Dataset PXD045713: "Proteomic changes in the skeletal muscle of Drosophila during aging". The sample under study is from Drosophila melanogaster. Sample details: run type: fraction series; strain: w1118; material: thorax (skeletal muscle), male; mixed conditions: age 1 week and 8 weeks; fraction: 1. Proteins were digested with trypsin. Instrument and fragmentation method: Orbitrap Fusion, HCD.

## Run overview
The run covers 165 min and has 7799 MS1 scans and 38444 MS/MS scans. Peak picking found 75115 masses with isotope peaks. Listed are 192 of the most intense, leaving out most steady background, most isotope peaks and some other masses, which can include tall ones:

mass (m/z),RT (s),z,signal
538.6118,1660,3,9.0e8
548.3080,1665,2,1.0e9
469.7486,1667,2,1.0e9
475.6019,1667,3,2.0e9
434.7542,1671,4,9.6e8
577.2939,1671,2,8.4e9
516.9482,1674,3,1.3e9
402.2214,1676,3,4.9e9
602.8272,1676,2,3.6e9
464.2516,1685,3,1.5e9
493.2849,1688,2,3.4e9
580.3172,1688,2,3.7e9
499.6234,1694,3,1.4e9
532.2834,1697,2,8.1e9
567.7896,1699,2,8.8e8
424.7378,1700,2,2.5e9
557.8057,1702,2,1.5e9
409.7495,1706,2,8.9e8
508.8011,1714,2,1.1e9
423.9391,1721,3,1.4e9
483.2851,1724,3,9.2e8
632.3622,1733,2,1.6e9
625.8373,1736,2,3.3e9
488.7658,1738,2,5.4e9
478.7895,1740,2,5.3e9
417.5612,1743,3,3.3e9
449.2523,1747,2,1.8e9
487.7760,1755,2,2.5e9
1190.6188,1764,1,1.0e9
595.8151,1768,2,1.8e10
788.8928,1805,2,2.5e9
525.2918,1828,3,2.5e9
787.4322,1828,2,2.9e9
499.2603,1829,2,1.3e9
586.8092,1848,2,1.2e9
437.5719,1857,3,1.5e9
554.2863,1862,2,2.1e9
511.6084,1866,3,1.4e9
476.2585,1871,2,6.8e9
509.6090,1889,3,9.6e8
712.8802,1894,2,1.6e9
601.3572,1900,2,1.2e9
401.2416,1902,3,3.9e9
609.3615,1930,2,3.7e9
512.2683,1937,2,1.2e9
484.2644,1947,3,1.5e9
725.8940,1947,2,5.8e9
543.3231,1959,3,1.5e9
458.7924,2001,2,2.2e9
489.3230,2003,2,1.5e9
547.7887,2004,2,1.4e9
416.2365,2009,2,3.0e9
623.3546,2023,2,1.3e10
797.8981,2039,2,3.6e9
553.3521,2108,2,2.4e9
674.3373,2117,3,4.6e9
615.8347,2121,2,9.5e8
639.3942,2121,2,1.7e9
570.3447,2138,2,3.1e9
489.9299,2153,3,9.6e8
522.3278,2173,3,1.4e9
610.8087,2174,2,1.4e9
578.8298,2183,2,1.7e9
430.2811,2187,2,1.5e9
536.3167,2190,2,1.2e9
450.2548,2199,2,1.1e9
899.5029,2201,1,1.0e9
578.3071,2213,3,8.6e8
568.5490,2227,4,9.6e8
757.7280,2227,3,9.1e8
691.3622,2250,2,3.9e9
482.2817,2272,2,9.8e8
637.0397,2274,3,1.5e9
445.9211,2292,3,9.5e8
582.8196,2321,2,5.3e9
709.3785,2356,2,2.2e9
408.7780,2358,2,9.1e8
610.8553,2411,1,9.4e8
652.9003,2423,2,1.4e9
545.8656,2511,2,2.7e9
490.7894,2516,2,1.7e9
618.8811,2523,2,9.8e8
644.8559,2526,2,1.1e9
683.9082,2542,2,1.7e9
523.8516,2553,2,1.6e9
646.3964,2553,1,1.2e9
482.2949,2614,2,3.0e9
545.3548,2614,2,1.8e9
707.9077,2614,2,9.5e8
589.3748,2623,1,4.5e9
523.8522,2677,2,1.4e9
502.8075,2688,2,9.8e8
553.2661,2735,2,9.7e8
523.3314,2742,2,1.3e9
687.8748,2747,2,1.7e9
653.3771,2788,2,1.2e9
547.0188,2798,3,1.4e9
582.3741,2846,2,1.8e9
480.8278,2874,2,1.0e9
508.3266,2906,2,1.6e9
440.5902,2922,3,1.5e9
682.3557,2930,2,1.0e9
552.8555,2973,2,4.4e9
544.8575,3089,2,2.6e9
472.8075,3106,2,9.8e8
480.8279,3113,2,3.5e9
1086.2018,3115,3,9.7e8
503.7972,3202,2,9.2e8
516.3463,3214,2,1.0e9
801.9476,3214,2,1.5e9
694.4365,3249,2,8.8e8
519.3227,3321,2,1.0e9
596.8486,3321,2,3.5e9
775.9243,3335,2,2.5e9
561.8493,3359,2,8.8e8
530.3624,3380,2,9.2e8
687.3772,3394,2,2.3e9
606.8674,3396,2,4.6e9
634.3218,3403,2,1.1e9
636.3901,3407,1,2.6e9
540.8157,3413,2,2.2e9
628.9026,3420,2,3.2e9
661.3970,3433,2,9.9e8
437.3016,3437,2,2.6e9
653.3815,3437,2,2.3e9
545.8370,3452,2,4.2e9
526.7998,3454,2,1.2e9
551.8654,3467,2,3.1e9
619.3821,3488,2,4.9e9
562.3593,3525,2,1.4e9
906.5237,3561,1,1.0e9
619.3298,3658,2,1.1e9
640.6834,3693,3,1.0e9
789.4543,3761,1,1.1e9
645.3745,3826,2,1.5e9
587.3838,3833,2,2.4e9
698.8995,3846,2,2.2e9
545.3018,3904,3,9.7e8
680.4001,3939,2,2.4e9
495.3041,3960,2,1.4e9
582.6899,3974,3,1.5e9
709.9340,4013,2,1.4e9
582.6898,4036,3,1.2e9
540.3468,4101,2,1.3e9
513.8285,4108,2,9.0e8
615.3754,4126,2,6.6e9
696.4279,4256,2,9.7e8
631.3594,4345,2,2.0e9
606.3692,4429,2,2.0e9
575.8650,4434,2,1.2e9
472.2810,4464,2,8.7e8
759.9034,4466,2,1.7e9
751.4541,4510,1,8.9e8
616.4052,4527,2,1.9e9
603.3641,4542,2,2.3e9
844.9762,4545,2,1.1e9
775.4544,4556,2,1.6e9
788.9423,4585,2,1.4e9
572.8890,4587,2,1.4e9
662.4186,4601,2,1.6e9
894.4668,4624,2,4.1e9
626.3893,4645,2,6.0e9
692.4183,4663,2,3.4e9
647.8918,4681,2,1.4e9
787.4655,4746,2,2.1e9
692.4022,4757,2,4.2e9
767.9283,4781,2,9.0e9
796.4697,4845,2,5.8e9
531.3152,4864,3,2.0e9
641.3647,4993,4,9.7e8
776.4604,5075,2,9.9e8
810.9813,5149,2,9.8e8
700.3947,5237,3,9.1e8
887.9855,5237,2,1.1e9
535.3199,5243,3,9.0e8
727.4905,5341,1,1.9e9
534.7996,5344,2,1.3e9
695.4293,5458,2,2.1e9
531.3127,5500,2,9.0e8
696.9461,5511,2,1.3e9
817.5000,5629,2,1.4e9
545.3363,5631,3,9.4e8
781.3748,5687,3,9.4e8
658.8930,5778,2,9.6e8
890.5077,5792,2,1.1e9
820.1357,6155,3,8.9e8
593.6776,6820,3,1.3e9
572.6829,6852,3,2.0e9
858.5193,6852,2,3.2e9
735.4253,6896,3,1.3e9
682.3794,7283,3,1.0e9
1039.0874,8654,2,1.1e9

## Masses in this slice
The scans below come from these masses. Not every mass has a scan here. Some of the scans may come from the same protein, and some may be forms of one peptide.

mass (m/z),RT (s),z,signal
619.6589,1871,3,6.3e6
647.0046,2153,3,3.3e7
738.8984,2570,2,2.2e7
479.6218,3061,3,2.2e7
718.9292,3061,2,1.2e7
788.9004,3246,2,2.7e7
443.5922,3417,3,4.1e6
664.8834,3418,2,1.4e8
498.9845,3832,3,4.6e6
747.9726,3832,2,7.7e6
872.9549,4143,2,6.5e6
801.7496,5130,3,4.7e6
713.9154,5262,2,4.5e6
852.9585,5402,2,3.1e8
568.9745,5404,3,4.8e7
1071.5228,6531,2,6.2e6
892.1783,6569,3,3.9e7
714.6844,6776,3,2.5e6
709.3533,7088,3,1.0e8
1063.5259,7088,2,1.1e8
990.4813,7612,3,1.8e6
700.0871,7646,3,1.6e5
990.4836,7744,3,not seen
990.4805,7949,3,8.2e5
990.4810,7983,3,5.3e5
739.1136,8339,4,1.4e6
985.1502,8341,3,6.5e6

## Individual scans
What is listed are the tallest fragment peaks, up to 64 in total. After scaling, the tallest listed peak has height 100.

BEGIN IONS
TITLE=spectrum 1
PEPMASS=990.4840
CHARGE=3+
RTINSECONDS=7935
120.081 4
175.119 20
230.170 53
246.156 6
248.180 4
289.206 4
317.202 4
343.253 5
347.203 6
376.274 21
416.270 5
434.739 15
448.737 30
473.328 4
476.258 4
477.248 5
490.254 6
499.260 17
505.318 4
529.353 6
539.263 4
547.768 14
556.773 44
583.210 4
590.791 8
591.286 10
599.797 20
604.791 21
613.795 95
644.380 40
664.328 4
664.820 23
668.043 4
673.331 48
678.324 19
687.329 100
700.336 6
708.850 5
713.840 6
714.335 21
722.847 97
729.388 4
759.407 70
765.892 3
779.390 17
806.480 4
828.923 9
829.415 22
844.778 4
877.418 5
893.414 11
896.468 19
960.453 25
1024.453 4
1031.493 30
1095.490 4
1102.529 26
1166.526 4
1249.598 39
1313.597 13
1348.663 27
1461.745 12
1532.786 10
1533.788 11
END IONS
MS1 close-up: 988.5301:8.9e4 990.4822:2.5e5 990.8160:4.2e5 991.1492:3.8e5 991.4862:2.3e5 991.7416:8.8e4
Interpreted peaks:
y1	175.119
y2	246.156
y3	347.203
y8	877.418
y9	1024.453
y10	1095.490
y11	1166.526
y12	1313.597
b1	317.202
b2	416.270
b3	529.353
b4	644.380
b5	759.407
b6	896.468
b6^2	448.737
b7^2	499.260
b8^2	556.773
b9^2	613.795
b10^2	687.329
b11^2	722.847
b12^2	779.390
b13^2	828.923
y9-CH4SO	960.453
y10-CH4SO	1031.493
y11-CH4SO	1102.529
y12-CH4SO	1249.598
y13-CH4SO	1348.663
y14-CH4SO	1461.745
y15-CH4SO	1532.786
b7-H2O^2	490.254
b8-H2O^2	547.768
b9-H2O^2	604.791
b10-H2O^2	678.324
b11-H2O^2	713.840
b11-NH3^2	714.335
a1	289.206
imm(F)	120.081
cleaved tag	230.170
y15-CH4SO isotope	1533.788
Candidate sequences:
1) (tmt)-SVLDDHTDNFAIVFAAM(ox)GVNMETAR - 50%
2) (tmt)-SVLDDHTDNFAIVFAAMGVNM(ox)ETAR - 45%
Localization is not certain.

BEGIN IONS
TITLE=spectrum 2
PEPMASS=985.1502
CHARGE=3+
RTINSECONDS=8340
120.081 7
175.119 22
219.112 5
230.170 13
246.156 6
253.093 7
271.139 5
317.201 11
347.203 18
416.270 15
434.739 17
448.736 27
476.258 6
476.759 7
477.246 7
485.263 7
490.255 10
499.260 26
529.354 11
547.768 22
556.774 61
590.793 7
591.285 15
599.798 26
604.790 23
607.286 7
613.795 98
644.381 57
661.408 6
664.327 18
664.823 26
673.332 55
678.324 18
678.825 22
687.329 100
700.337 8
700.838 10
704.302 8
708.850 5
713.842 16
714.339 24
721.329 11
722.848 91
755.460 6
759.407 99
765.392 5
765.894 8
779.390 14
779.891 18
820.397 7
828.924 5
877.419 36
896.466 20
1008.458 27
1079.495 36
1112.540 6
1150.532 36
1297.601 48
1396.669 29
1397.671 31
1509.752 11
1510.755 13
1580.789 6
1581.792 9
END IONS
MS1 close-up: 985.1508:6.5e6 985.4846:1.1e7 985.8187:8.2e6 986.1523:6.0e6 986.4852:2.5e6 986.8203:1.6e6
Interpreted peaks:
y1	175.119
y2	246.156
y3	347.203
y5	607.286
y6	721.329
y7	820.397
y8	877.419
y9	1008.458
y10	1079.495
y11	1150.532
y12	1297.601
y13	1396.669
y14	1509.752
y15	1580.789
b1	317.201
b2	416.270
b3	529.354
b4	644.381
b5	759.407
b6	896.466
b6^2	448.736
b7^2	499.260
b8	1112.540
b8^2	556.774
b9^2	613.795
b10^2	687.329
b11^2	722.848
b12^2	779.390
b13^2	828.924
y6-NH3	704.302
b7-H2O^2	490.255
b8-H2O^2	547.768
b9-H2O^2	604.790
b10-H2O^2	678.324
b11-H2O^2	713.842
b11-NH3^2	714.339
int FA	219.112
int DH	253.093
int GVN	271.139
imm(F)	120.081
cleaved tag	230.170
b10-H2O^2 isotope	678.825
b12^2 isotope	779.891
y13 isotope	1397.671
y14 isotope	1510.755
y15 isotope	1581.792
Candidate sequences:
1) (tmt)-SVLDDHTDNFAIVFAAMGVNMETAR - 99%

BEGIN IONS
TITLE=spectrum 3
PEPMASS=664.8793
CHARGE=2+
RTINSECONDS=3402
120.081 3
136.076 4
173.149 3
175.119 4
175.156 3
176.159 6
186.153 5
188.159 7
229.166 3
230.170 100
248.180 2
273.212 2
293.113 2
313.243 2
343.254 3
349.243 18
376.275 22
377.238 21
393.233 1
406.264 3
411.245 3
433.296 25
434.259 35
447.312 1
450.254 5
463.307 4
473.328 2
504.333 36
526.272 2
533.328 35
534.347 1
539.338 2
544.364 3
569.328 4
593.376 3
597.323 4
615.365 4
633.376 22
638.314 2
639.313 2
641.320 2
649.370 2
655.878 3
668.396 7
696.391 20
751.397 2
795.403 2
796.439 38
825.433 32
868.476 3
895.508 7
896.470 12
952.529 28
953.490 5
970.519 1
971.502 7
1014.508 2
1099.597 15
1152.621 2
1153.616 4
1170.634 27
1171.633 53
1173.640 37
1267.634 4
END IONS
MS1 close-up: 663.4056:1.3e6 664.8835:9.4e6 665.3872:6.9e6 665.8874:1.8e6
Interpreted peaks:
y1	376.275
y2	433.296
y3	504.333
y4	633.376
y5	796.439
y6	895.508
y7	952.529
b1	377.238
b2	434.259
b3	533.328
b4	696.391
b5	825.433
b6	896.470
b7	953.490
y4-H2O	615.365
a1	349.243
a2	406.264
a4	668.396
a6	868.476
prec-H2O^2	655.878
int YE	293.113
imm(F)	120.081
imm(Y)	136.076
cleaved tag	230.170
Candidate sequences:
1) (tmt)-FGVYEAGK(tmt) - 90%

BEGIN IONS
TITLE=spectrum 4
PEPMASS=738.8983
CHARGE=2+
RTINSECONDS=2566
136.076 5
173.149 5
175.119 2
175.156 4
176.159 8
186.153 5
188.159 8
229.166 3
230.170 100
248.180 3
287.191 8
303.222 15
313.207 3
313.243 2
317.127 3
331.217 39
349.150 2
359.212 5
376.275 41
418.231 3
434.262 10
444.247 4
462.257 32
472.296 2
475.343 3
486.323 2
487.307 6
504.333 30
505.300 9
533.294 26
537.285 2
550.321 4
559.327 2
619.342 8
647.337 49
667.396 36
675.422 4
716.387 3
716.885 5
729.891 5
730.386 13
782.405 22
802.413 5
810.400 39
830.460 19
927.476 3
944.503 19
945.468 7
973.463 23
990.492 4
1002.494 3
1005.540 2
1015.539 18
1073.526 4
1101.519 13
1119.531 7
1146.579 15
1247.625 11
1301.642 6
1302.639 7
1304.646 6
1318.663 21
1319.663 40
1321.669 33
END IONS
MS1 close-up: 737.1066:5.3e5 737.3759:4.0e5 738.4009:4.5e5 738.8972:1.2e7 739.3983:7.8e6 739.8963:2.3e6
Interpreted peaks:
y1	376.275
y2	504.333
y3	667.396
y4	830.460
y5	944.503
y6	1015.539
y7	1146.579
b1	331.217
b2	462.257
b3	533.294
b4	647.337
b5	810.400
b6	973.463
b7	1101.519
y2-H2O	486.323
y2-NH3	487.307
y5-NH3	927.476
b2-H2O	444.247
a1	303.222
a2	434.262
a3	505.300
a4	619.342
a5	782.405
a6	945.468
a7	1073.526
prec-H2O^2	729.891
prec-NH3^2	730.386
int MAN	317.127
int ANY	349.150
imm(Y)	136.076
cleaved tag	230.170
Candidate sequences:
1) (tmt)-TMANYYQK(tmt) - 99%
Likely also present: (tmt)-ELSAGDAEVK(tmt) (2+), giving b2 472.296, y2 475.343, b3 559.327, y4 675.422, b6 802.413, b8 1002.494, y8 1005.540

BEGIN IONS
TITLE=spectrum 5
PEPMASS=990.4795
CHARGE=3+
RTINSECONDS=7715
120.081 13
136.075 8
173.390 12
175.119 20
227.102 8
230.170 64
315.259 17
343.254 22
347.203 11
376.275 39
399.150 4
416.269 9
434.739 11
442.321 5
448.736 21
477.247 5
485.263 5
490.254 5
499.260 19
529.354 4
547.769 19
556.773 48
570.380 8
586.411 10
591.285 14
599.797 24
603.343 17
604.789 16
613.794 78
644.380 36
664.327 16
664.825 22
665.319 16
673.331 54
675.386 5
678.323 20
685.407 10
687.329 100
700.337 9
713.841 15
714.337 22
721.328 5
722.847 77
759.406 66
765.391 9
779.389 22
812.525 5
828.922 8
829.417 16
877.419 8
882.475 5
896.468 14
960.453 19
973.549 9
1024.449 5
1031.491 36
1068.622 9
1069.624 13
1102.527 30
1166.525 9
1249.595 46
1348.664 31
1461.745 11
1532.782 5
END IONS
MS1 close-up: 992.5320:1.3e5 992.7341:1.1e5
Against scan 2, the neutral mass is about 15.99 Da heavier. Shared peaks include that scan's b10^2, b11^2, b12^2, b13^2, y1, y3, y6 and y8. Shifted by that mass: that scan's y9 to 1024.449, y11 to 1166.525.
Interpreted peaks:
y1	175.119
y3	347.203
y6	721.328
y8	877.419
y9	1024.449
y11	1166.525
b2	416.269
b3	529.354
b4	644.380
b5	759.406
b6	896.468
b6^2	448.736
b7^2	499.260
b8^2	556.773
b9^2	613.794
b10^2	687.329
b11^2	722.847
b12^2	779.389
b13^2	828.922
y9-CH4SO	960.453
y10-CH4SO	1031.491
y11-CH4SO	1102.527
y12-CH4SO	1249.595
y13-CH4SO	1348.664
y14-CH4SO	1461.745
y15-CH4SO	1532.782
b7-H2O^2	490.254
b8-H2O^2	547.769
b9-H2O^2	604.789
b10-H2O^2	678.323
b11-H2O^2	713.841
b11-NH3^2	714.337
imm(F)	120.081
cleaved tag	230.170
Candidate sequences:
1) (tmt)-SVLDDHTDNFAIVFAAM(ox)GVNMETAR - 99%

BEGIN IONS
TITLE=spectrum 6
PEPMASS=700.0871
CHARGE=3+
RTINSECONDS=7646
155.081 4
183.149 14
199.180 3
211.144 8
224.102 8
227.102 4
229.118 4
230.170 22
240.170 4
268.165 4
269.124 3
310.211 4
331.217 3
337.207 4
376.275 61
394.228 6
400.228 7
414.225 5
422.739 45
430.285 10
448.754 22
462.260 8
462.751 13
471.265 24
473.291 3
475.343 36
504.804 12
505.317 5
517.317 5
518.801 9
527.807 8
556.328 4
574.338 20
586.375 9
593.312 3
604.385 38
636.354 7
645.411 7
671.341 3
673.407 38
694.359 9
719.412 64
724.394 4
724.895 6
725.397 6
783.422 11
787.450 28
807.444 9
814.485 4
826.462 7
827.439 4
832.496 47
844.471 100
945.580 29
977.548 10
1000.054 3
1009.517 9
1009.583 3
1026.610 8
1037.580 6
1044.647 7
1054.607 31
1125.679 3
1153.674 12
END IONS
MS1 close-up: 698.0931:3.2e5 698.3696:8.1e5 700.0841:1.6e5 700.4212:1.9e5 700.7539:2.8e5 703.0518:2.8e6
Interpreted peaks:
y1	376.275
y2	475.343
y3	604.385
y4	719.412
y5	832.496
y6	945.580
y6^2	473.291
y7	1044.647
b1	331.217
b2	430.285
b3	517.317
b4	574.338
b5	673.407
b6	787.450
b7	844.471
b9	1054.607
b10	1153.674
y3-H2O	586.375
y5-H2O	814.485
b4-H2O	556.328
b7-H2O	826.462
b7-NH3	827.439
b9-NH3	1037.580
a5	645.411
a9	1026.610
a10	1125.679
int GP	155.081
int PL-CO	183.149
int PL	211.144
int LD	229.118
int GPL	268.165
int NGP	269.124
int PLV	310.211
cleaved tag	230.170
Candidate sequences:
1) (tmt)-TVSGVNGPLVILDEVK(tmt) - 99%

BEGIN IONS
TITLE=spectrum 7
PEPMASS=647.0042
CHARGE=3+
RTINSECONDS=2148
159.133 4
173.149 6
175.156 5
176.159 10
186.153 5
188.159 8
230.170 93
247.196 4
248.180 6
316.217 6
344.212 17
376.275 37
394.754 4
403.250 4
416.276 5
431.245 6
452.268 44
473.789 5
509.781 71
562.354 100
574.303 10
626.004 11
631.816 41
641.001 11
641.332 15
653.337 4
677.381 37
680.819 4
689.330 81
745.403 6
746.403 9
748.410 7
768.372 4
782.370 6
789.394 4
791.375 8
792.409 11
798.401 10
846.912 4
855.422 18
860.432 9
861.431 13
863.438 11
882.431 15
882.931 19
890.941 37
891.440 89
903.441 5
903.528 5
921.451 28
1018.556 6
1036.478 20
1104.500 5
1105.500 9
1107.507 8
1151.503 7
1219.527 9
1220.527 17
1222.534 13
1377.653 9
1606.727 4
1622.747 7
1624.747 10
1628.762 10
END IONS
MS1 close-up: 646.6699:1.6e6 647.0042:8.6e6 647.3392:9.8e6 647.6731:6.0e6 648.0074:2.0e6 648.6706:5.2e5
Interpreted peaks:
y1	376.275
y2	562.354
y3	677.381
y4	792.409
y5	921.451
y6	1036.478
y7	1151.503
y9^2	798.401
b1	344.212
b2	431.245
b3^2	394.754
b4	903.528
b4^2	452.268
b5	1018.556
b5^2	509.781
b6^2	574.303
b7^2	631.816
b8	1377.653
b8^2	689.330
b9^2	782.370
y5-H2O	903.441
y9-H2O^2	789.394
b8-NH3^2	680.819
a1	316.217
a2	403.250
prec-H2O^3	641.001
prec-NH3^3	641.332
cleaved tag	230.170
Candidate sequences:
1) (tmt)-NSK(tmt)DDEDDWK(tmt) - 99%

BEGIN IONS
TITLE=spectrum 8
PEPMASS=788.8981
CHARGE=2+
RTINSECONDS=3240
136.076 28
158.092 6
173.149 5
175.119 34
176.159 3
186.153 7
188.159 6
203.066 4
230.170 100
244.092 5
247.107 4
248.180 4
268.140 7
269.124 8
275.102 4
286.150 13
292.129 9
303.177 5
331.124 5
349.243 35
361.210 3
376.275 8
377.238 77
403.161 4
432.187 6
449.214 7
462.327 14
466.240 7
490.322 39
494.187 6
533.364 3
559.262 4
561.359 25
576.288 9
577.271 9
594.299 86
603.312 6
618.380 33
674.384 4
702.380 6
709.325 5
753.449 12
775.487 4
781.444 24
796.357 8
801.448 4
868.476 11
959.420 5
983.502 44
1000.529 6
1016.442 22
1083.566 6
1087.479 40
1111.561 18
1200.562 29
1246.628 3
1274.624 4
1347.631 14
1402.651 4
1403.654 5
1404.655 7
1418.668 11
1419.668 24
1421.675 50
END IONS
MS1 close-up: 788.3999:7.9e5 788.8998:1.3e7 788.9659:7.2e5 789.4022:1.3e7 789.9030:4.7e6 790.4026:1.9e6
Interpreted peaks:
y1	175.119
y2	303.177
y3	466.240
y4	594.299
y5	709.325
y6	796.357
y7	959.420
y8	1016.442
y9	1087.479
y10	1200.562
b1	377.238
b2	490.322
b3	561.359
b4	618.380
b5	781.444
b6	868.476
b7	983.502
b8	1111.561
b9	1274.624
y1-NH3	158.092
y2-NH3	286.150
y3-NH3	449.214
y4-H2O	576.288
y4-NH3	577.271
a1	349.243
a2	462.327
a3	533.364
a5	753.449
a8	1083.566
a9	1246.628
int SD	203.066
int DQ	244.092
int QY	292.129
int SDQ	331.124
int YSDQ	494.187
imm(Y)	136.076
cleaved tag	230.170
Candidate sequences:
1) (tmt)-FIAGYSDQYQR - 99%

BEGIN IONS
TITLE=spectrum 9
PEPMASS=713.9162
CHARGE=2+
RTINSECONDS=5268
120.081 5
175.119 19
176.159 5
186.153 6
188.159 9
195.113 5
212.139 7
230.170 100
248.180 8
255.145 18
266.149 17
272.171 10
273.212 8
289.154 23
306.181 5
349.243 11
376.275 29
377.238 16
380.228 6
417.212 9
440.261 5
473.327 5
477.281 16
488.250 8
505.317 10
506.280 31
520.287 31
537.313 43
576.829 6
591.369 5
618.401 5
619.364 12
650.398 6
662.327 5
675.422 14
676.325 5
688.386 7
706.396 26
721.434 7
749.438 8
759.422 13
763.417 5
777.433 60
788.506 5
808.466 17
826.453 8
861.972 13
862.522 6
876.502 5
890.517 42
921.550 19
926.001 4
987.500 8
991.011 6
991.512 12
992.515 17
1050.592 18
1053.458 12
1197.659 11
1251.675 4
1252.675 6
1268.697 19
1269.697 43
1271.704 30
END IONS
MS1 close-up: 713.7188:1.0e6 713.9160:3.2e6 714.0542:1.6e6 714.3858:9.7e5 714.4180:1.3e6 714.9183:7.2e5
Interpreted peaks:
y1	175.119
y2	272.171
y4	440.261
y5	537.313
y6	650.398
y7	721.434
y8	808.466
y9	921.550
y10	1050.592
b1	377.238
b2	506.280
b3	619.364
b4	706.396
b5	777.433
b6	890.517
y2-NH3	255.145
y5-NH3	520.287
b4-H2O	688.386
b5-H2O	759.422
a1	349.243
a3	591.369
a5	749.438
a6	862.522
int PP	195.113
int PPA	266.149
imm(F)	120.081
cleaved tag	230.170
Candidate sequences:
1) (tmt)-FELSAIPPAPR - 99%

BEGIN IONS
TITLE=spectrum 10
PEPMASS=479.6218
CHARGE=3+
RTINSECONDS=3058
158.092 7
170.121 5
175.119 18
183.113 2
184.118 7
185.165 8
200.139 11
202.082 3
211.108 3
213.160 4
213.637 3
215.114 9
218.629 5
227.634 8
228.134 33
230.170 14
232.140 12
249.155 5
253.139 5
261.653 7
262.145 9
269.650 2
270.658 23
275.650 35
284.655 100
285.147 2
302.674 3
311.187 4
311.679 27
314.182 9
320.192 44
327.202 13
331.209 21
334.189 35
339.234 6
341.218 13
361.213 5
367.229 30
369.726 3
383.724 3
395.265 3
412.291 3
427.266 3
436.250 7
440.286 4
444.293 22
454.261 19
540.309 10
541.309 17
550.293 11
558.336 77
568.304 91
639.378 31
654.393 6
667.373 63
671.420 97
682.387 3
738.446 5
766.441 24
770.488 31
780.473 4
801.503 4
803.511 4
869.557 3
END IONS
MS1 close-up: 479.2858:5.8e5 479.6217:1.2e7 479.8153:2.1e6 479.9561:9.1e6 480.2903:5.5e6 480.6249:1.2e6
Interpreted peaks:
y1	175.119
y2	232.140
y3	331.209
y4	444.293
y5	558.336
y6	671.420
y7	770.488
y8	869.557
b1	367.229
b1^2	184.118
b2	454.261
b2^2	227.634
b3	568.304
b3^2	284.655
b4	667.373
b4^2	334.189
b5	766.441
b5^2	383.724
y1-NH3	158.092
y2-NH3	215.114
y3-NH3	314.182
y4-NH3	427.266
y5-NH3	541.309
y6-NH3	654.393
b2-H2O	436.250
b2-H2O^2	218.629
b3-H2O	550.293
b3-H2O^2	275.650
a1	339.234
a3	540.309
a4	639.378
a5	738.446
int VI-CO	185.165
int IN-CO	200.139
int SN	202.082
int VI	213.160
int IN	228.134
int VIN	327.202
int INL	341.218
int VINL	440.286
cleaved tag	230.170
Candidate sequences:
1) (tmt)-HSNVVINLVGR - 99%

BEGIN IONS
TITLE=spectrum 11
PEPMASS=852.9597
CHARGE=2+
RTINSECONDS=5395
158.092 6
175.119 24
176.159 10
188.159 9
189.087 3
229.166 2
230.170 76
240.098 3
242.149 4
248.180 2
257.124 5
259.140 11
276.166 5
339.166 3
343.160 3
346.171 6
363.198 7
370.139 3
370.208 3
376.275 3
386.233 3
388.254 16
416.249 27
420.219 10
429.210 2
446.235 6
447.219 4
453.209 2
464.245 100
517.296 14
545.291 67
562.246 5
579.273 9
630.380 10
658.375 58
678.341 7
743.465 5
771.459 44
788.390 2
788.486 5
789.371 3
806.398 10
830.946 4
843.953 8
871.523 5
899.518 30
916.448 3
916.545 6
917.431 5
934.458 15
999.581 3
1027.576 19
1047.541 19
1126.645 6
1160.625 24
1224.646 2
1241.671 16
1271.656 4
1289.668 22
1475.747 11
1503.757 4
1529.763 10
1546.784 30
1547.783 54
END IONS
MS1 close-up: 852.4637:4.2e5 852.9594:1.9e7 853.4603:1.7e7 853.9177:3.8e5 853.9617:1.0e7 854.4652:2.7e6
Interpreted peaks:
y1	175.119
y2	276.166
y3	363.198
y4	464.245
y5	579.273
y6	678.341
y7	806.398
y8	934.458
y9	1047.541
y10	1160.625
y11	1289.668
b1	416.249
b2	545.291
b3	658.375
b4	771.459
b5	899.518
b6	1027.576
b7	1126.645
b8	1241.671
y1-NH3	158.092
y2-NH3	259.140
y3-NH3	346.171
y4-H2O	446.235
y4-NH3	447.219
y5-NH3	562.246
y7-H2O	788.390
y7-NH3	789.371
y8-H2O	916.448
y8-NH3	917.431
y11-H2O	1271.656
b8-NH3	1224.646
a1	388.254
a2	517.296
a3	630.380
a4	743.465
a5	871.523
a6	999.581
prec-H2O^2	843.953
int TS	189.087
int LQ	242.149
int QQ	257.124
int QVD	343.160
int LQQ	370.208
cleaved tag	230.170
Candidate sequences:
1) (tmt)-WELLQQVDTSTR - 99%

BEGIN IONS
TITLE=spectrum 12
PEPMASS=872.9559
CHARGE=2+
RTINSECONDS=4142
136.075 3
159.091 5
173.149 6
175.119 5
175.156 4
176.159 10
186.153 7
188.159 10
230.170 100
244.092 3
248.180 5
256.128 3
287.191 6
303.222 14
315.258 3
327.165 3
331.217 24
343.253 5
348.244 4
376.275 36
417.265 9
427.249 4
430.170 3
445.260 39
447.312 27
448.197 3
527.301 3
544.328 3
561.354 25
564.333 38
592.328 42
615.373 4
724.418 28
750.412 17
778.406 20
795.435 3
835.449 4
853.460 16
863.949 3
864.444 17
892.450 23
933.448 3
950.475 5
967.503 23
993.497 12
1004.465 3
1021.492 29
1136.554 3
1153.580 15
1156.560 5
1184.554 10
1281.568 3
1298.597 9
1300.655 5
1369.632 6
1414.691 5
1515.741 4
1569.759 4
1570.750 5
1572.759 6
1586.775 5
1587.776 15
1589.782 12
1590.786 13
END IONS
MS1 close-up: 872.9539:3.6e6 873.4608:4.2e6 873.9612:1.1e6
Interpreted peaks:
y1	376.275
y2	447.312
y3	561.354
y4	724.418
y5	853.460
y6	967.503
y7	1153.580
y8	1300.655
y9	1414.691
b1	331.217
b2	445.260
b3	592.328
b4	778.406
b5	892.450
b6	1021.492
b7	1184.554
b8	1298.597
b9	1369.632
y3-NH3	544.328
y5-H2O	835.449
y6-NH3	950.475
y7-NH3	1136.554
b2-H2O	427.249
b6-NH3	1004.465
b8-NH3	1281.568
a1	303.222
a2	417.265
a3	564.333
a4	750.412
a6	993.497
a7	1156.560
prec-H2O^2	863.949
prec-NH3^2	864.444
int NE	244.092
int WNE	430.170
int NFW	448.197
imm(Y)	136.075
imm(W)	159.091
cleaved tag	230.170
Candidate sequences:
1) (tmt)-TNFWNEYNAK(tmt) - 99%

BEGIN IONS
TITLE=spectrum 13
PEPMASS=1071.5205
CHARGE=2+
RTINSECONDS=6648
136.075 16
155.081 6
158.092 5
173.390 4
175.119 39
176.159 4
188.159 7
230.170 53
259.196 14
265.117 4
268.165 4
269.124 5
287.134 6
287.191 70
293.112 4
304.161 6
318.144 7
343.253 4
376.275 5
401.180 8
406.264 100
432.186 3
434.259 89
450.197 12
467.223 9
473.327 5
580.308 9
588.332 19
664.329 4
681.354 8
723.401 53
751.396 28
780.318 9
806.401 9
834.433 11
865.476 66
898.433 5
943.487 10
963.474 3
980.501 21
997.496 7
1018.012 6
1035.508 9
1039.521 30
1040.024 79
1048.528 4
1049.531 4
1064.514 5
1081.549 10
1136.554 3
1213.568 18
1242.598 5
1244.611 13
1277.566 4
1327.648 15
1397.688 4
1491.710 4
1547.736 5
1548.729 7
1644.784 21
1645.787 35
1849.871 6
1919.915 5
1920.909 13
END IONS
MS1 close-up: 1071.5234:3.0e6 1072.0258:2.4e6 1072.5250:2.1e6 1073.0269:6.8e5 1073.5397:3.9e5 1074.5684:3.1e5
Interpreted peaks:
y1	175.119
y2	304.161
y3	467.223
y4	580.308
y5	681.354
y7	865.476
y8	980.501
y9	1081.549
y10	1244.611
b1	287.191
b2	434.259
b4	588.332
b5	751.396
b6	898.433
b9	1277.566
y1-NH3	158.092
y2-NH3	287.134
y3-NH3	450.197
y5-NH3	664.329
y8-NH3	963.474
y9-NH3	1064.514
y11-CH4SO	1327.648
y13-CH4SO	1547.736
y14-CH4SO	1644.784
b6-CH4SO	834.433
b7-CH4SO	997.496
b9-CH4SO	1213.568
b11-CH4SO	1397.688
a1	259.196
a2	406.264
a5	723.401
prec-CH4SO^2	1039.521
int PG	155.081
int YT	265.117
int YE	293.112
int PGY	318.144
imm(Y)	136.075
cleaved tag	230.170
y13-CH4SO isotope	1548.729
y14-CH4SO isotope	1645.787
Candidate sequences:
1) (tmt)-GFPGYM(ox)YTDLATIYER - 99%

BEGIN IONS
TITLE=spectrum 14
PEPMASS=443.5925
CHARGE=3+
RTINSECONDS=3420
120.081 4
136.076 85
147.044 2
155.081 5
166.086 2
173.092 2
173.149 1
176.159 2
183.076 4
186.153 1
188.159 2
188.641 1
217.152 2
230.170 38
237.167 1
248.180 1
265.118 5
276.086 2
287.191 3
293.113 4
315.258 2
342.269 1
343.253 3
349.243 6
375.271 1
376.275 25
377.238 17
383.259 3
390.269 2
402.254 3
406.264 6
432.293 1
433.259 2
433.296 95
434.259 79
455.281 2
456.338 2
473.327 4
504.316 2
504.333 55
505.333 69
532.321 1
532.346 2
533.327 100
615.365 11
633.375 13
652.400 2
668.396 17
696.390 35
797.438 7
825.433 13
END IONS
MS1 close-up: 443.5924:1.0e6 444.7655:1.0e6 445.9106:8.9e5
The same neutral mass as scan 3, at another charge and at about the same time. Shared peaks include scan 3's b2, b3, b4, b5, y1, y2, y3 and y4.
Interpreted peaks:
y1	376.275
y1^2	188.641
y2	433.296
y2^2	217.152
y3	504.333
y4	633.375
b1	377.238
b2	434.259
b3	533.327
b4	696.390
b5	825.433
y4-H2O	615.365
a1	349.243
a2	406.264
a3	505.333
a4	668.396
a5	797.438
int YE-CO	265.118
int YE	293.113
imm(F)	120.081
imm(Y)	136.076
cleaved tag	230.170
Candidate sequences:
1) (tmt)-FGVYEAGK(tmt) - 99%

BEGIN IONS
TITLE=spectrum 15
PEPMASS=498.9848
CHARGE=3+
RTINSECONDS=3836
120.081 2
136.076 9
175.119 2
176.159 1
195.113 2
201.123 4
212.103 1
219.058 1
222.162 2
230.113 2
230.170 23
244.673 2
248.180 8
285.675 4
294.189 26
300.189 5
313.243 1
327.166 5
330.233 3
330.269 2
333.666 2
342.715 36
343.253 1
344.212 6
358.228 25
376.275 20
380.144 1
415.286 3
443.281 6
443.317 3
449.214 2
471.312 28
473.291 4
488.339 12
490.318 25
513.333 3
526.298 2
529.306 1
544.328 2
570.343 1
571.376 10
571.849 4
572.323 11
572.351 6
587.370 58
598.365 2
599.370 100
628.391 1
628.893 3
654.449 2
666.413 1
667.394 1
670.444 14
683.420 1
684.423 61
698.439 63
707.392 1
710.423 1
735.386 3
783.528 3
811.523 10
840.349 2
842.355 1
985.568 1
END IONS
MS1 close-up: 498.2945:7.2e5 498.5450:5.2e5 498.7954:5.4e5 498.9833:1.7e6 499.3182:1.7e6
Interpreted peaks:
y1	376.275
y2	490.318
y3	587.370
y3^2	294.189
y4	684.423
y4^2	342.715
b1	358.228
b2	471.312
b3	599.370
b4	698.439
b5	811.523
y2-NH3	473.291
y3-NH3	570.343
y3-NH3^2	285.675
y4-H2O	666.413
y4-NH3	667.394
a1	330.233
a2	443.317
a3	571.376
a4	670.444
a5	783.528
int PP	195.113
int PN	212.103
cleaved tag	230.170
Candidate sequences:
1) (tmt)-QLQVIPPNK(tmt) - 99%

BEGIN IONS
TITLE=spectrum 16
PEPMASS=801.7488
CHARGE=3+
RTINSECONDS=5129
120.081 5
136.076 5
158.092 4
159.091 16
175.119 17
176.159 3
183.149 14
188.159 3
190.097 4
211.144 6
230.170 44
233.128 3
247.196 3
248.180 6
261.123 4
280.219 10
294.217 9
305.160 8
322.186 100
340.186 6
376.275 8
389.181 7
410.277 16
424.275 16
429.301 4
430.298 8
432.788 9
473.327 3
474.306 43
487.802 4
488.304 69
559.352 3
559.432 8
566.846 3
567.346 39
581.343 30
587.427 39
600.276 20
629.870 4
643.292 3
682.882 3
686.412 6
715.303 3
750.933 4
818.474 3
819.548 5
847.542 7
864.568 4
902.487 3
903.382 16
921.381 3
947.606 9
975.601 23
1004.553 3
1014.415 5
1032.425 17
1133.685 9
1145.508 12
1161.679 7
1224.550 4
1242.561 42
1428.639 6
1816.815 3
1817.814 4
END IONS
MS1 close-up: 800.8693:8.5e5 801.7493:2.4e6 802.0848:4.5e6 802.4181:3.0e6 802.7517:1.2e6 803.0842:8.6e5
Interpreted peaks:
y1	175.119
y2	322.186
y4	600.276
y5	715.303
y7	903.382
y8	1032.425
y9	1145.508
y10	1242.561
y11	1428.639
y14	1816.815
b1	587.427
b1^2	294.217
b3	847.542
b3^2	424.275
b4	975.601
b4^2	488.304
b5	1161.679
b5^2	581.343
b6^2	629.870
b7^2	686.412
b8^2	750.933
b11^2	902.487
y1-NH3	158.092
y2-NH3	305.160
y8-H2O	1014.415
y10-H2O	1224.550
a1	559.432
a3	819.548
a4	947.606
a5	1133.685
int PI-CO	183.149
int PI	211.144
int PY-CO	233.128
int PY	261.123
int PIE	340.186
int PYQ	389.181
int PIETSD	643.292
imm(F)	120.081
imm(Y)	136.076
imm(W)	159.091
cleaved tag	230.170
y14 isotope	1817.814
Candidate sequences:
1) (tmt)-K(tmt)PYQWPIETSDYDFR - 99%

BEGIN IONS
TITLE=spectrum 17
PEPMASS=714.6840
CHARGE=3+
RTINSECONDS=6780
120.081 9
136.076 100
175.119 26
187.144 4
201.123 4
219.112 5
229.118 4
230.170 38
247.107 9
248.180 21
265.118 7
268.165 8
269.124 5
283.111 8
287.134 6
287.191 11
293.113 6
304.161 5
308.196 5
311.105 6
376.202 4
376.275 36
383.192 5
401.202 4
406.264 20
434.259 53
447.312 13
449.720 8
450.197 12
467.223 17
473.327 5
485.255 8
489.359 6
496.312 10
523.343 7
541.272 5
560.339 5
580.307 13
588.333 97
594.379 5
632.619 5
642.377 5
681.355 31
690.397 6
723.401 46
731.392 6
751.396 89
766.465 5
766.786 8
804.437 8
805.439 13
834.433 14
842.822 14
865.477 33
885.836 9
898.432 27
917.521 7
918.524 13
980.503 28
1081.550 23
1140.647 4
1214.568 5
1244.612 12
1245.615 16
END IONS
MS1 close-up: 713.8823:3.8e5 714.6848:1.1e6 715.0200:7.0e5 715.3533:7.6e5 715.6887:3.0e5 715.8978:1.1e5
The same neutral mass as scan 13, in a different charge state, but 2 min later. The peaks in common include scan 13's y2, y3, y4, y5, y7, y8, y9 and y10.
Interpreted peaks:
y1	175.119
y2	304.161
y3	467.223
y4	580.307
y5	681.355
y7	865.477
y8	980.503
y9	1081.550
y10	1244.612
b1	287.191
b2	434.259
b4	588.333
b5	751.396
b6	898.432
y2-NH3	287.134
y3-NH3	450.197
b6-CH4SO	834.433
a2	406.264
a4	560.339
a5	723.401
int DL-CO	201.123
int DL	229.118
int YT-H2O	247.107
int YT	265.118
int YM(ox)-CO	283.111
int YE	293.113
int YM(ox)	311.105
int TDLA	401.202
imm(F)	120.081
imm(Y)	136.076
cleaved tag	230.170
y10 isotope	1245.615
Candidate sequences:
1) (tmt)-GFPGYM(ox)YTDLATIYER - 99%

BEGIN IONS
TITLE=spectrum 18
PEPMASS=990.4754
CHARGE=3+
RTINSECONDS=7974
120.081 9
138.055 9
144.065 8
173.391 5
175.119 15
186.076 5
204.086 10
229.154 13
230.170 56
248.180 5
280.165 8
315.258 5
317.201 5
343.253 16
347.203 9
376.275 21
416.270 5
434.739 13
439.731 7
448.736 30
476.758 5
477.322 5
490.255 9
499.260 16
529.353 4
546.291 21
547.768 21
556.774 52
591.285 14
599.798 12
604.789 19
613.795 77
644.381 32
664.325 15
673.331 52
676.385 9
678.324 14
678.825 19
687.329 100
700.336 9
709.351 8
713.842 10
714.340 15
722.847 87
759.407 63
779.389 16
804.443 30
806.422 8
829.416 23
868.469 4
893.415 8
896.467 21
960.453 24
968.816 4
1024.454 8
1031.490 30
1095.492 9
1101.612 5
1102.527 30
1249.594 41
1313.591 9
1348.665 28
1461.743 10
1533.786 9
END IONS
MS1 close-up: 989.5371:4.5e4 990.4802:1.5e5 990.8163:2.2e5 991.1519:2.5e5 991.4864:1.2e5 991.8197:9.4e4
Same precursor as scan 5, but 4 min later. A modification may sit on another residue here, which would move the fragments between the two sites. Shared peaks include that scan's b8^2, b9^2, b10^2, b11^2, b12^2, y1, y3 and y9.
Interpreted peaks:
y1	175.119
y3	347.203
y8	893.415
y9	1024.454
y10	1095.492
y12	1313.591
b1	317.201
b2	416.270
b3	529.353
b4	644.381
b5	759.407
b6	896.467
b6^2	448.736
b7^2	499.260
b8^2	556.774
b9^2	613.795
b10^2	687.329
b11^2	722.847
b12^2	779.389
y8-CH4SO	829.416
y9-CH4SO	960.453
y10-CH4SO	1031.490
y11-CH4SO	1102.527
y12-CH4SO	1249.594
y13-CH4SO	1348.665
y14-CH4SO	1461.743
b6-H2O^2	439.731
b7-H2O^2	490.255
b8-H2O^2	547.768
b9-H2O^2	604.789
b10-H2O^2	678.324
b11-H2O^2	713.842
b11-NH3^2	714.340
a6	868.469
imm(F)	120.081
cleaved tag	230.170
b10-H2O^2 isotope	678.825
Candidate sequences:
1) (tmt)-SVLDDHTDNFAIVFAAMGVNM(ox)ETAR - 85%

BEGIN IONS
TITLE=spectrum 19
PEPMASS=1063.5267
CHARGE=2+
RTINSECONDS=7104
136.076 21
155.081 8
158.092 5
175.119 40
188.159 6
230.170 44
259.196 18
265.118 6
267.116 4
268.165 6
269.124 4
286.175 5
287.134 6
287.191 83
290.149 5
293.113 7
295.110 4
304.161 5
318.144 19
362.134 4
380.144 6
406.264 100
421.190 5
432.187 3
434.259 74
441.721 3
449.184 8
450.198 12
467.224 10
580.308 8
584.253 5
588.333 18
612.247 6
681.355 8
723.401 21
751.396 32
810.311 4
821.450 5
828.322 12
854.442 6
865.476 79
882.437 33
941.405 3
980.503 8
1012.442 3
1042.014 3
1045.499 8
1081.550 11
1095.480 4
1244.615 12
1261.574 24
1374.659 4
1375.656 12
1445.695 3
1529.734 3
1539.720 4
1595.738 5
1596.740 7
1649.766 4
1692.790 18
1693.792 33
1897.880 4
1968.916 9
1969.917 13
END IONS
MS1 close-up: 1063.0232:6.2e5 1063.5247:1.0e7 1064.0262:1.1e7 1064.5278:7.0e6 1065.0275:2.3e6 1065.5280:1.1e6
Against scan 13, this peptide measures about 15.99 Da lighter. Recurring here: that scan's y2, y3, y4, y5, y7, y8, y9 and y10. Moved by the same mass: that scan's b6 to 882.437, b9 to 1261.574.
Interpreted peaks:
y1	175.119
y2	304.161
y3	467.224
y4	580.308
y5	681.355
y7	865.476
y8	980.503
y9	1081.550
y10	1244.615
y11	1375.656
y13	1595.738
y14	1692.790
b1	287.191
b2	434.259
b4	588.333
b5	751.396
b6	882.437
b7	1045.499
b9	1261.574
b10	1374.659
b11	1445.695
y1-NH3	158.092
y2-NH3	287.134
y3-NH3	450.198
a1	259.196
a2	406.264
a5	723.401
a6	854.442
int PG	155.081
int YT	265.118
int YM-CO	267.116
int LAT-H2O	268.165
int LAT	286.175
int YE	293.113
int YM	295.110
int PGY	318.144
int YTD-H2O	362.134
int YTD	380.144
int PGYM	449.184
int PGYMY	612.247
imm(Y)	136.076
cleaved tag	230.170
y13 isotope	1596.740
y14 isotope	1693.792
Candidate sequences:
1) (tmt)-GFPGYMYTDLATIYER - 99%

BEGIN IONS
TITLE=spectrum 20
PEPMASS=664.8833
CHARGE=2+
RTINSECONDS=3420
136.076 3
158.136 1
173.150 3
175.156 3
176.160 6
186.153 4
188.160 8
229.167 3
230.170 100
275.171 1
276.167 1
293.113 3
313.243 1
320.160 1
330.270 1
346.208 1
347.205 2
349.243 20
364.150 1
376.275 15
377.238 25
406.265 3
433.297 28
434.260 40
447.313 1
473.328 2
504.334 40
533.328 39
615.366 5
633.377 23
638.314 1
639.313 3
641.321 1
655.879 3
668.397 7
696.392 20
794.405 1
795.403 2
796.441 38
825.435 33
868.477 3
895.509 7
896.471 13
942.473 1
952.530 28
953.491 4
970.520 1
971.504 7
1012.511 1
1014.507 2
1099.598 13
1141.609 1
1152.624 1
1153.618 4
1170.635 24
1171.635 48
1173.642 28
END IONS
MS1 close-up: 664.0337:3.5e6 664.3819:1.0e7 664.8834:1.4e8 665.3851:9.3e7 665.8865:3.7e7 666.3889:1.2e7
The same neutral mass as scan 14, at another charge and at about the same time. The peaks in common include that scan's b2, b3, b4, b5, y1, y2, y3 and y4.
Interpreted peaks:
y1	376.275
y2	433.297
y3	504.334
y4	633.377
y5	796.441
y6	895.509
y7	952.530
b1	377.238
b2	434.260
b3	533.328
b4	696.392
b5	825.435
b6	896.471
b7	953.491
y4-H2O	615.366
a1	349.243
a2	406.265
a4	668.397
a6	868.477
prec-H2O^2	655.879
int YE	293.113
int GVY	320.160
int YEA	364.150
imm(Y)	136.076
cleaved tag	230.170
Candidate sequences:
1) (tmt)-FGVYEAGK(tmt) - 99%

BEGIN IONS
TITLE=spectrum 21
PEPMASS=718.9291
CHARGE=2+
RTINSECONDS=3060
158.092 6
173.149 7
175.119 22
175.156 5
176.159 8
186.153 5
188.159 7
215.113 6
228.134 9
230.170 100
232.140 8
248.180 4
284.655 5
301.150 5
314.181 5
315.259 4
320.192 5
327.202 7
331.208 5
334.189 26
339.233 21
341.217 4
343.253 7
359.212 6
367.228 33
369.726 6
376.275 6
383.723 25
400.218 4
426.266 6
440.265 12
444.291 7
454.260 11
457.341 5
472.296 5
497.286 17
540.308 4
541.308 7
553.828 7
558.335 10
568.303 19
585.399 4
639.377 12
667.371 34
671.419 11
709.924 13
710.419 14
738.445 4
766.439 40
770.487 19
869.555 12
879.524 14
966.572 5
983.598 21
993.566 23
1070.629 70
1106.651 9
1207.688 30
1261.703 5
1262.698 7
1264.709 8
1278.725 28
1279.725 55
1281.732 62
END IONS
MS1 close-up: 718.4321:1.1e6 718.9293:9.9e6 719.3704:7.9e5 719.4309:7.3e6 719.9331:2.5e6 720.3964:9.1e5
The same neutral mass as scan 10, at another charge and at about the same time. Shared peaks include scan 10's y1, y2, y3, y4, y5, y6, y7 and y8.
Interpreted peaks:
y1	175.119
y2	232.140
y3	331.208
y4	444.291
y5	558.335
y6	671.419
y7	770.487
y8	869.555
y9	983.598
y10	1070.629
b1	367.228
b2	454.260
b3	568.303
b4	667.371
b5	766.439
b5^2	383.723
b6	879.524
b6^2	440.265
b7	993.566
b7^2	497.286
b8	1106.651
b8^2	553.828
y1-NH3	158.092
y2-NH3	215.113
y3-NH3	314.181
y5-NH3	541.308
y9-NH3	966.572
a1	339.233
a2	426.266
a3	540.308
a4	639.377
a5	738.445
prec-H2O^2	709.924
prec-NH3^2	710.419
int IN	228.134
int SNV	301.150
int VIN	327.202
int INL	341.217
int SNVV	400.218
cleaved tag	230.170
Candidate sequences:
1) (tmt)-HSNVVINLVGR - 99%

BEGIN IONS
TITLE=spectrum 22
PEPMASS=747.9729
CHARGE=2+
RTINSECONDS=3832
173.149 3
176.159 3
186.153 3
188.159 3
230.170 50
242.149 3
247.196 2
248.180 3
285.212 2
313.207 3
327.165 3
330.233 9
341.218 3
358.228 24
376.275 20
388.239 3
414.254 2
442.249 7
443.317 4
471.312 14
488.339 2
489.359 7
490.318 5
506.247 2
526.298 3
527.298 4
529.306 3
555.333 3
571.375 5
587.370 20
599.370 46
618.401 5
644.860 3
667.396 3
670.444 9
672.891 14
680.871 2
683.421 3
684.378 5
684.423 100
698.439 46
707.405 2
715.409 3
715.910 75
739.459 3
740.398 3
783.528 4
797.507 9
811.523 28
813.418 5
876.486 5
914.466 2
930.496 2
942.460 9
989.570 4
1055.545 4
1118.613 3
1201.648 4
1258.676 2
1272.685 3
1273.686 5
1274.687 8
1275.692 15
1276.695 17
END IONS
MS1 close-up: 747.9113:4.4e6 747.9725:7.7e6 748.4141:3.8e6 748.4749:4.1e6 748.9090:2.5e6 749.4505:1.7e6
The same neutral mass as scan 15, at another charge and at about the same time. Recurring here: that scan's b2, b3, b4, b5, y1, y2, y3 and y4.
Interpreted peaks:
y1	376.275
y2	490.318
y3	587.370
y4	684.423
y5	797.507
b1	358.228
b2	471.312
b3	599.370
b4	698.439
b5	811.523
y4-NH3	667.396
a1	330.233
a2	443.317
a3	571.375
a4	670.444
a5	783.528
prec-NH3^2	739.459
int LQ	242.149
int LQV	341.218
cleaved tag	230.170
Candidate sequences:
1) (tmt)-QLQVIPPNK(tmt) - 99%

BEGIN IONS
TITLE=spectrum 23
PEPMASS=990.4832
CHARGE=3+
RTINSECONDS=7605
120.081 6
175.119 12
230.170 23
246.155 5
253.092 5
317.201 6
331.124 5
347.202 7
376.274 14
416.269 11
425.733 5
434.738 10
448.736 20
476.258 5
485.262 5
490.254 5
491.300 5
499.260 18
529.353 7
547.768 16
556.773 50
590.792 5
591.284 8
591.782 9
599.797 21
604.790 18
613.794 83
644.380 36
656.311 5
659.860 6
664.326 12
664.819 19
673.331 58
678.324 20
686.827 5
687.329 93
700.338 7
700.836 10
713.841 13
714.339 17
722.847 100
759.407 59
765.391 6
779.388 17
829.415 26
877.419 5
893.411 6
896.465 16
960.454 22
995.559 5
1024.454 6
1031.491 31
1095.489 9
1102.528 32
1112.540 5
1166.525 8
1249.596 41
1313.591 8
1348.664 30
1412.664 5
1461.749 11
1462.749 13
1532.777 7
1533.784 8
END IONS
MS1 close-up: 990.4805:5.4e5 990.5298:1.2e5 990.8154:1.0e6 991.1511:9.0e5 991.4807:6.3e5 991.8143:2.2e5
The same precursor as scan 5, but 2 min earlier. A modification may sit on another residue here, which would move the fragments between the two sites. The peaks in common include scan 5's b9^2, b10^2, b11^2, b12^2, y1, y3, y9 and y11.
Interpreted peaks:
y1	175.119
y2	246.155
y3	347.202
y8	893.411
y9	1024.454
y10	1095.489
y11	1166.525
y12	1313.591
y13	1412.664
b1	317.201
b2	416.269
b3	529.353
b4	644.380
b5	759.407
b6	896.465
b6^2	448.736
b7^2	499.260
b8	1112.540
b8^2	556.773
b9^2	613.794
b10^2	687.329
b11^2	722.847
b12^2	779.388
y8-CH4SO	829.415
y9-CH4SO	960.454
y10-CH4SO	1031.491
y11-CH4SO	1102.528
y12-CH4SO	1249.596
y13-CH4SO	1348.664
y14-CH4SO	1461.749
y15-CH4SO	1532.777
b7-H2O^2	490.254
b8-H2O^2	547.768
b9-H2O^2	604.790
b10-H2O^2	678.324
b11-H2O^2	713.841
b11-NH3^2	714.339
int DH	253.092
int TDN	331.124
imm(F)	120.081
cleaved tag	230.170
y14-CH4SO isotope	1462.749
y15-CH4SO isotope	1533.784
Candidate sequences:
1) (tmt)-SVLDDHTDNFAIVFAAMGVNM(ox)ETAR - 65%
2) (tmt)-SVLDDHTDNFAIVFAAM(ox)GVNMETAR - 30%
Localization is not certain.

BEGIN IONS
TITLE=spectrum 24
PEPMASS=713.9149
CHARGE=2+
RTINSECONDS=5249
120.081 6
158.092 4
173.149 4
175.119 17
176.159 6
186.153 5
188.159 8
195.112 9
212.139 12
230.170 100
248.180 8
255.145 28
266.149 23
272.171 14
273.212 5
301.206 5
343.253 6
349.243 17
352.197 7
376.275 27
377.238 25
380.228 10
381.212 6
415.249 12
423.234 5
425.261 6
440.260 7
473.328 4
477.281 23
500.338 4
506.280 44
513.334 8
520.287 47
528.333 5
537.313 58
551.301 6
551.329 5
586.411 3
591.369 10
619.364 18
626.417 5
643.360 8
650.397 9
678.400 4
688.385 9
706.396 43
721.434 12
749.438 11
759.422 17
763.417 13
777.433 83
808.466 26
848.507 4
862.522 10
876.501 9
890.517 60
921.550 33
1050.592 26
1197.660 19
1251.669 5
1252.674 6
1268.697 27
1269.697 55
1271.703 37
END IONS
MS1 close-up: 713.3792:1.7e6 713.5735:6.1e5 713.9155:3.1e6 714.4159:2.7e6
The same precursor as scan 9 and at about the same time. The peaks in common include scan 9's y2, y4, y5, y6, y7, y8, y9 and y10.
Interpreted peaks:
y1	175.119
y2	272.171
y4	440.260
y5	537.313
y6	650.397
y7	721.434
y8	808.466
y9	921.550
y10	1050.592
b1	377.238
b2	506.280
b3	619.364
b4	706.396
b5	777.433
b6	890.517
y1-NH3	158.092
y2-NH3	255.145
y4-NH3	423.234
y5-NH3	520.287
b4-H2O	688.385
b5-H2O	759.422
a1	349.243
a3	591.369
a4	678.400
a5	749.438
a6	862.522
int PP	195.112
int PPA	266.149
imm(F)	120.081
cleaved tag	230.170
Candidate sequences:
1) (tmt)-FELSAIPPAPR - 99%

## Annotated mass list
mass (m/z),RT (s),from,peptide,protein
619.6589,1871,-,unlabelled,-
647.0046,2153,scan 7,(tmt)-NSK(tmt)DDEDDWK(tmt),cv-d
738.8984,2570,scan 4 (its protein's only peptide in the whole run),(tmt)-TMANYYQK(tmt),eIF3a (rests on one peptide)
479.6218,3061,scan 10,(tmt)-HSNVVINLVGR,"NADH dehydrogenase [ubiquinone] 1 alpha subcomplex subunit 9, mitochondrial (A0A024E3A5)"
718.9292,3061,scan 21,(tmt)-HSNVVINLVGR,"NADH dehydrogenase [ubiquinone] 1 alpha subcomplex subunit 9, mitochondrial (A0A024E3A5)"
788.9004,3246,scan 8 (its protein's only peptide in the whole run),(tmt)-FIAGYSDQYQR,HemK1 (rests on one peptide)
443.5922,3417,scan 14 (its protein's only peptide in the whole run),(tmt)-FGVYEAGK(tmt),Dic1 (rests on one peptide)
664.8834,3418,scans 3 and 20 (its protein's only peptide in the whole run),(tmt)-FGVYEAGK(tmt),Dic1 (rests on one peptide)
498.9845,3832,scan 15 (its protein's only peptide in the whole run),(tmt)-QLQVIPPNK(tmt),Tsf2 (rests on one peptide)
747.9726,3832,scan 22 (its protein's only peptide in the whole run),(tmt)-QLQVIPPNK(tmt),Tsf2 (rests on one peptide)
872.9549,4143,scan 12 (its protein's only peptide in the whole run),(tmt)-TNFWNEYNAK(tmt),CAP (rests on one peptide)
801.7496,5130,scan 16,(tmt)-K(tmt)PYQWPIETSDYDFR,cv-d
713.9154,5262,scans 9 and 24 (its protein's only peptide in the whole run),(tmt)-FELSAIPPAPR,Hsc70-1 (rests on one peptide)
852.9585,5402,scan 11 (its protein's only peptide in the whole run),(tmt)-WELLQQVDTSTR,"KRT1 of Homo sapiens (or a close relative), a contaminant (rests on one peptide)"
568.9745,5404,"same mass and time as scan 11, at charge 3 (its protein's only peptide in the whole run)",(tmt)-WELLQQVDTSTR,"KRT1 of Homo sapiens (or a close relative), a contaminant (rests on one peptide)"
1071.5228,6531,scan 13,(tmt)-GFPGYM(ox)YTDLATIYER,Vha55
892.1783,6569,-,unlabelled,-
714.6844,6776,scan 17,(tmt)-GFPGYM(ox)YTDLATIYER,Vha55
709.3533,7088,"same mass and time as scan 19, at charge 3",(tmt)-GFPGYMYTDLATIYER,Vha55
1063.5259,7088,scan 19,(tmt)-GFPGYMYTDLATIYER,Vha55
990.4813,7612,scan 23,(tmt)-SVLDDHTDNFAIVFAAMGVNM(ox)ETAR (site uncertain),Vha55
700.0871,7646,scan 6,(tmt)-TVSGVNGPLVILDEVK(tmt),Vha55
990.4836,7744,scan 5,(tmt)-SVLDDHTDNFAIVFAAM(ox)GVNMETAR,Vha55
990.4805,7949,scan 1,(tmt)-SVLDDHTDNFAIVFAAM(ox)GVNMETAR (site uncertain),Vha55
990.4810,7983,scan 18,(tmt)-SVLDDHTDNFAIVFAAMGVNM(ox)ETAR,Vha55
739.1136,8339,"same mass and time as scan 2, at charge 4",(tmt)-SVLDDHTDNFAIVFAAMGVNMETAR,Vha55
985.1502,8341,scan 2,(tmt)-SVLDDHTDNFAIVFAAMGVNMETAR,Vha55

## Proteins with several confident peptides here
- Scans 1, 2, 5, 6, 13, 17, 18, 19 and 23: 3 peptides of V-type proton ATPase subunit B (Vha55, P31409). These scans cover residues 28-43, 198-222 and 302-317 of its 490 residues.
- Scans 7 and 16: 2 peptides of Crossveinless d (cv-d, Q9VF24). These scans cover residues 1074-1083 and 1377-1391 of its 1470 residues.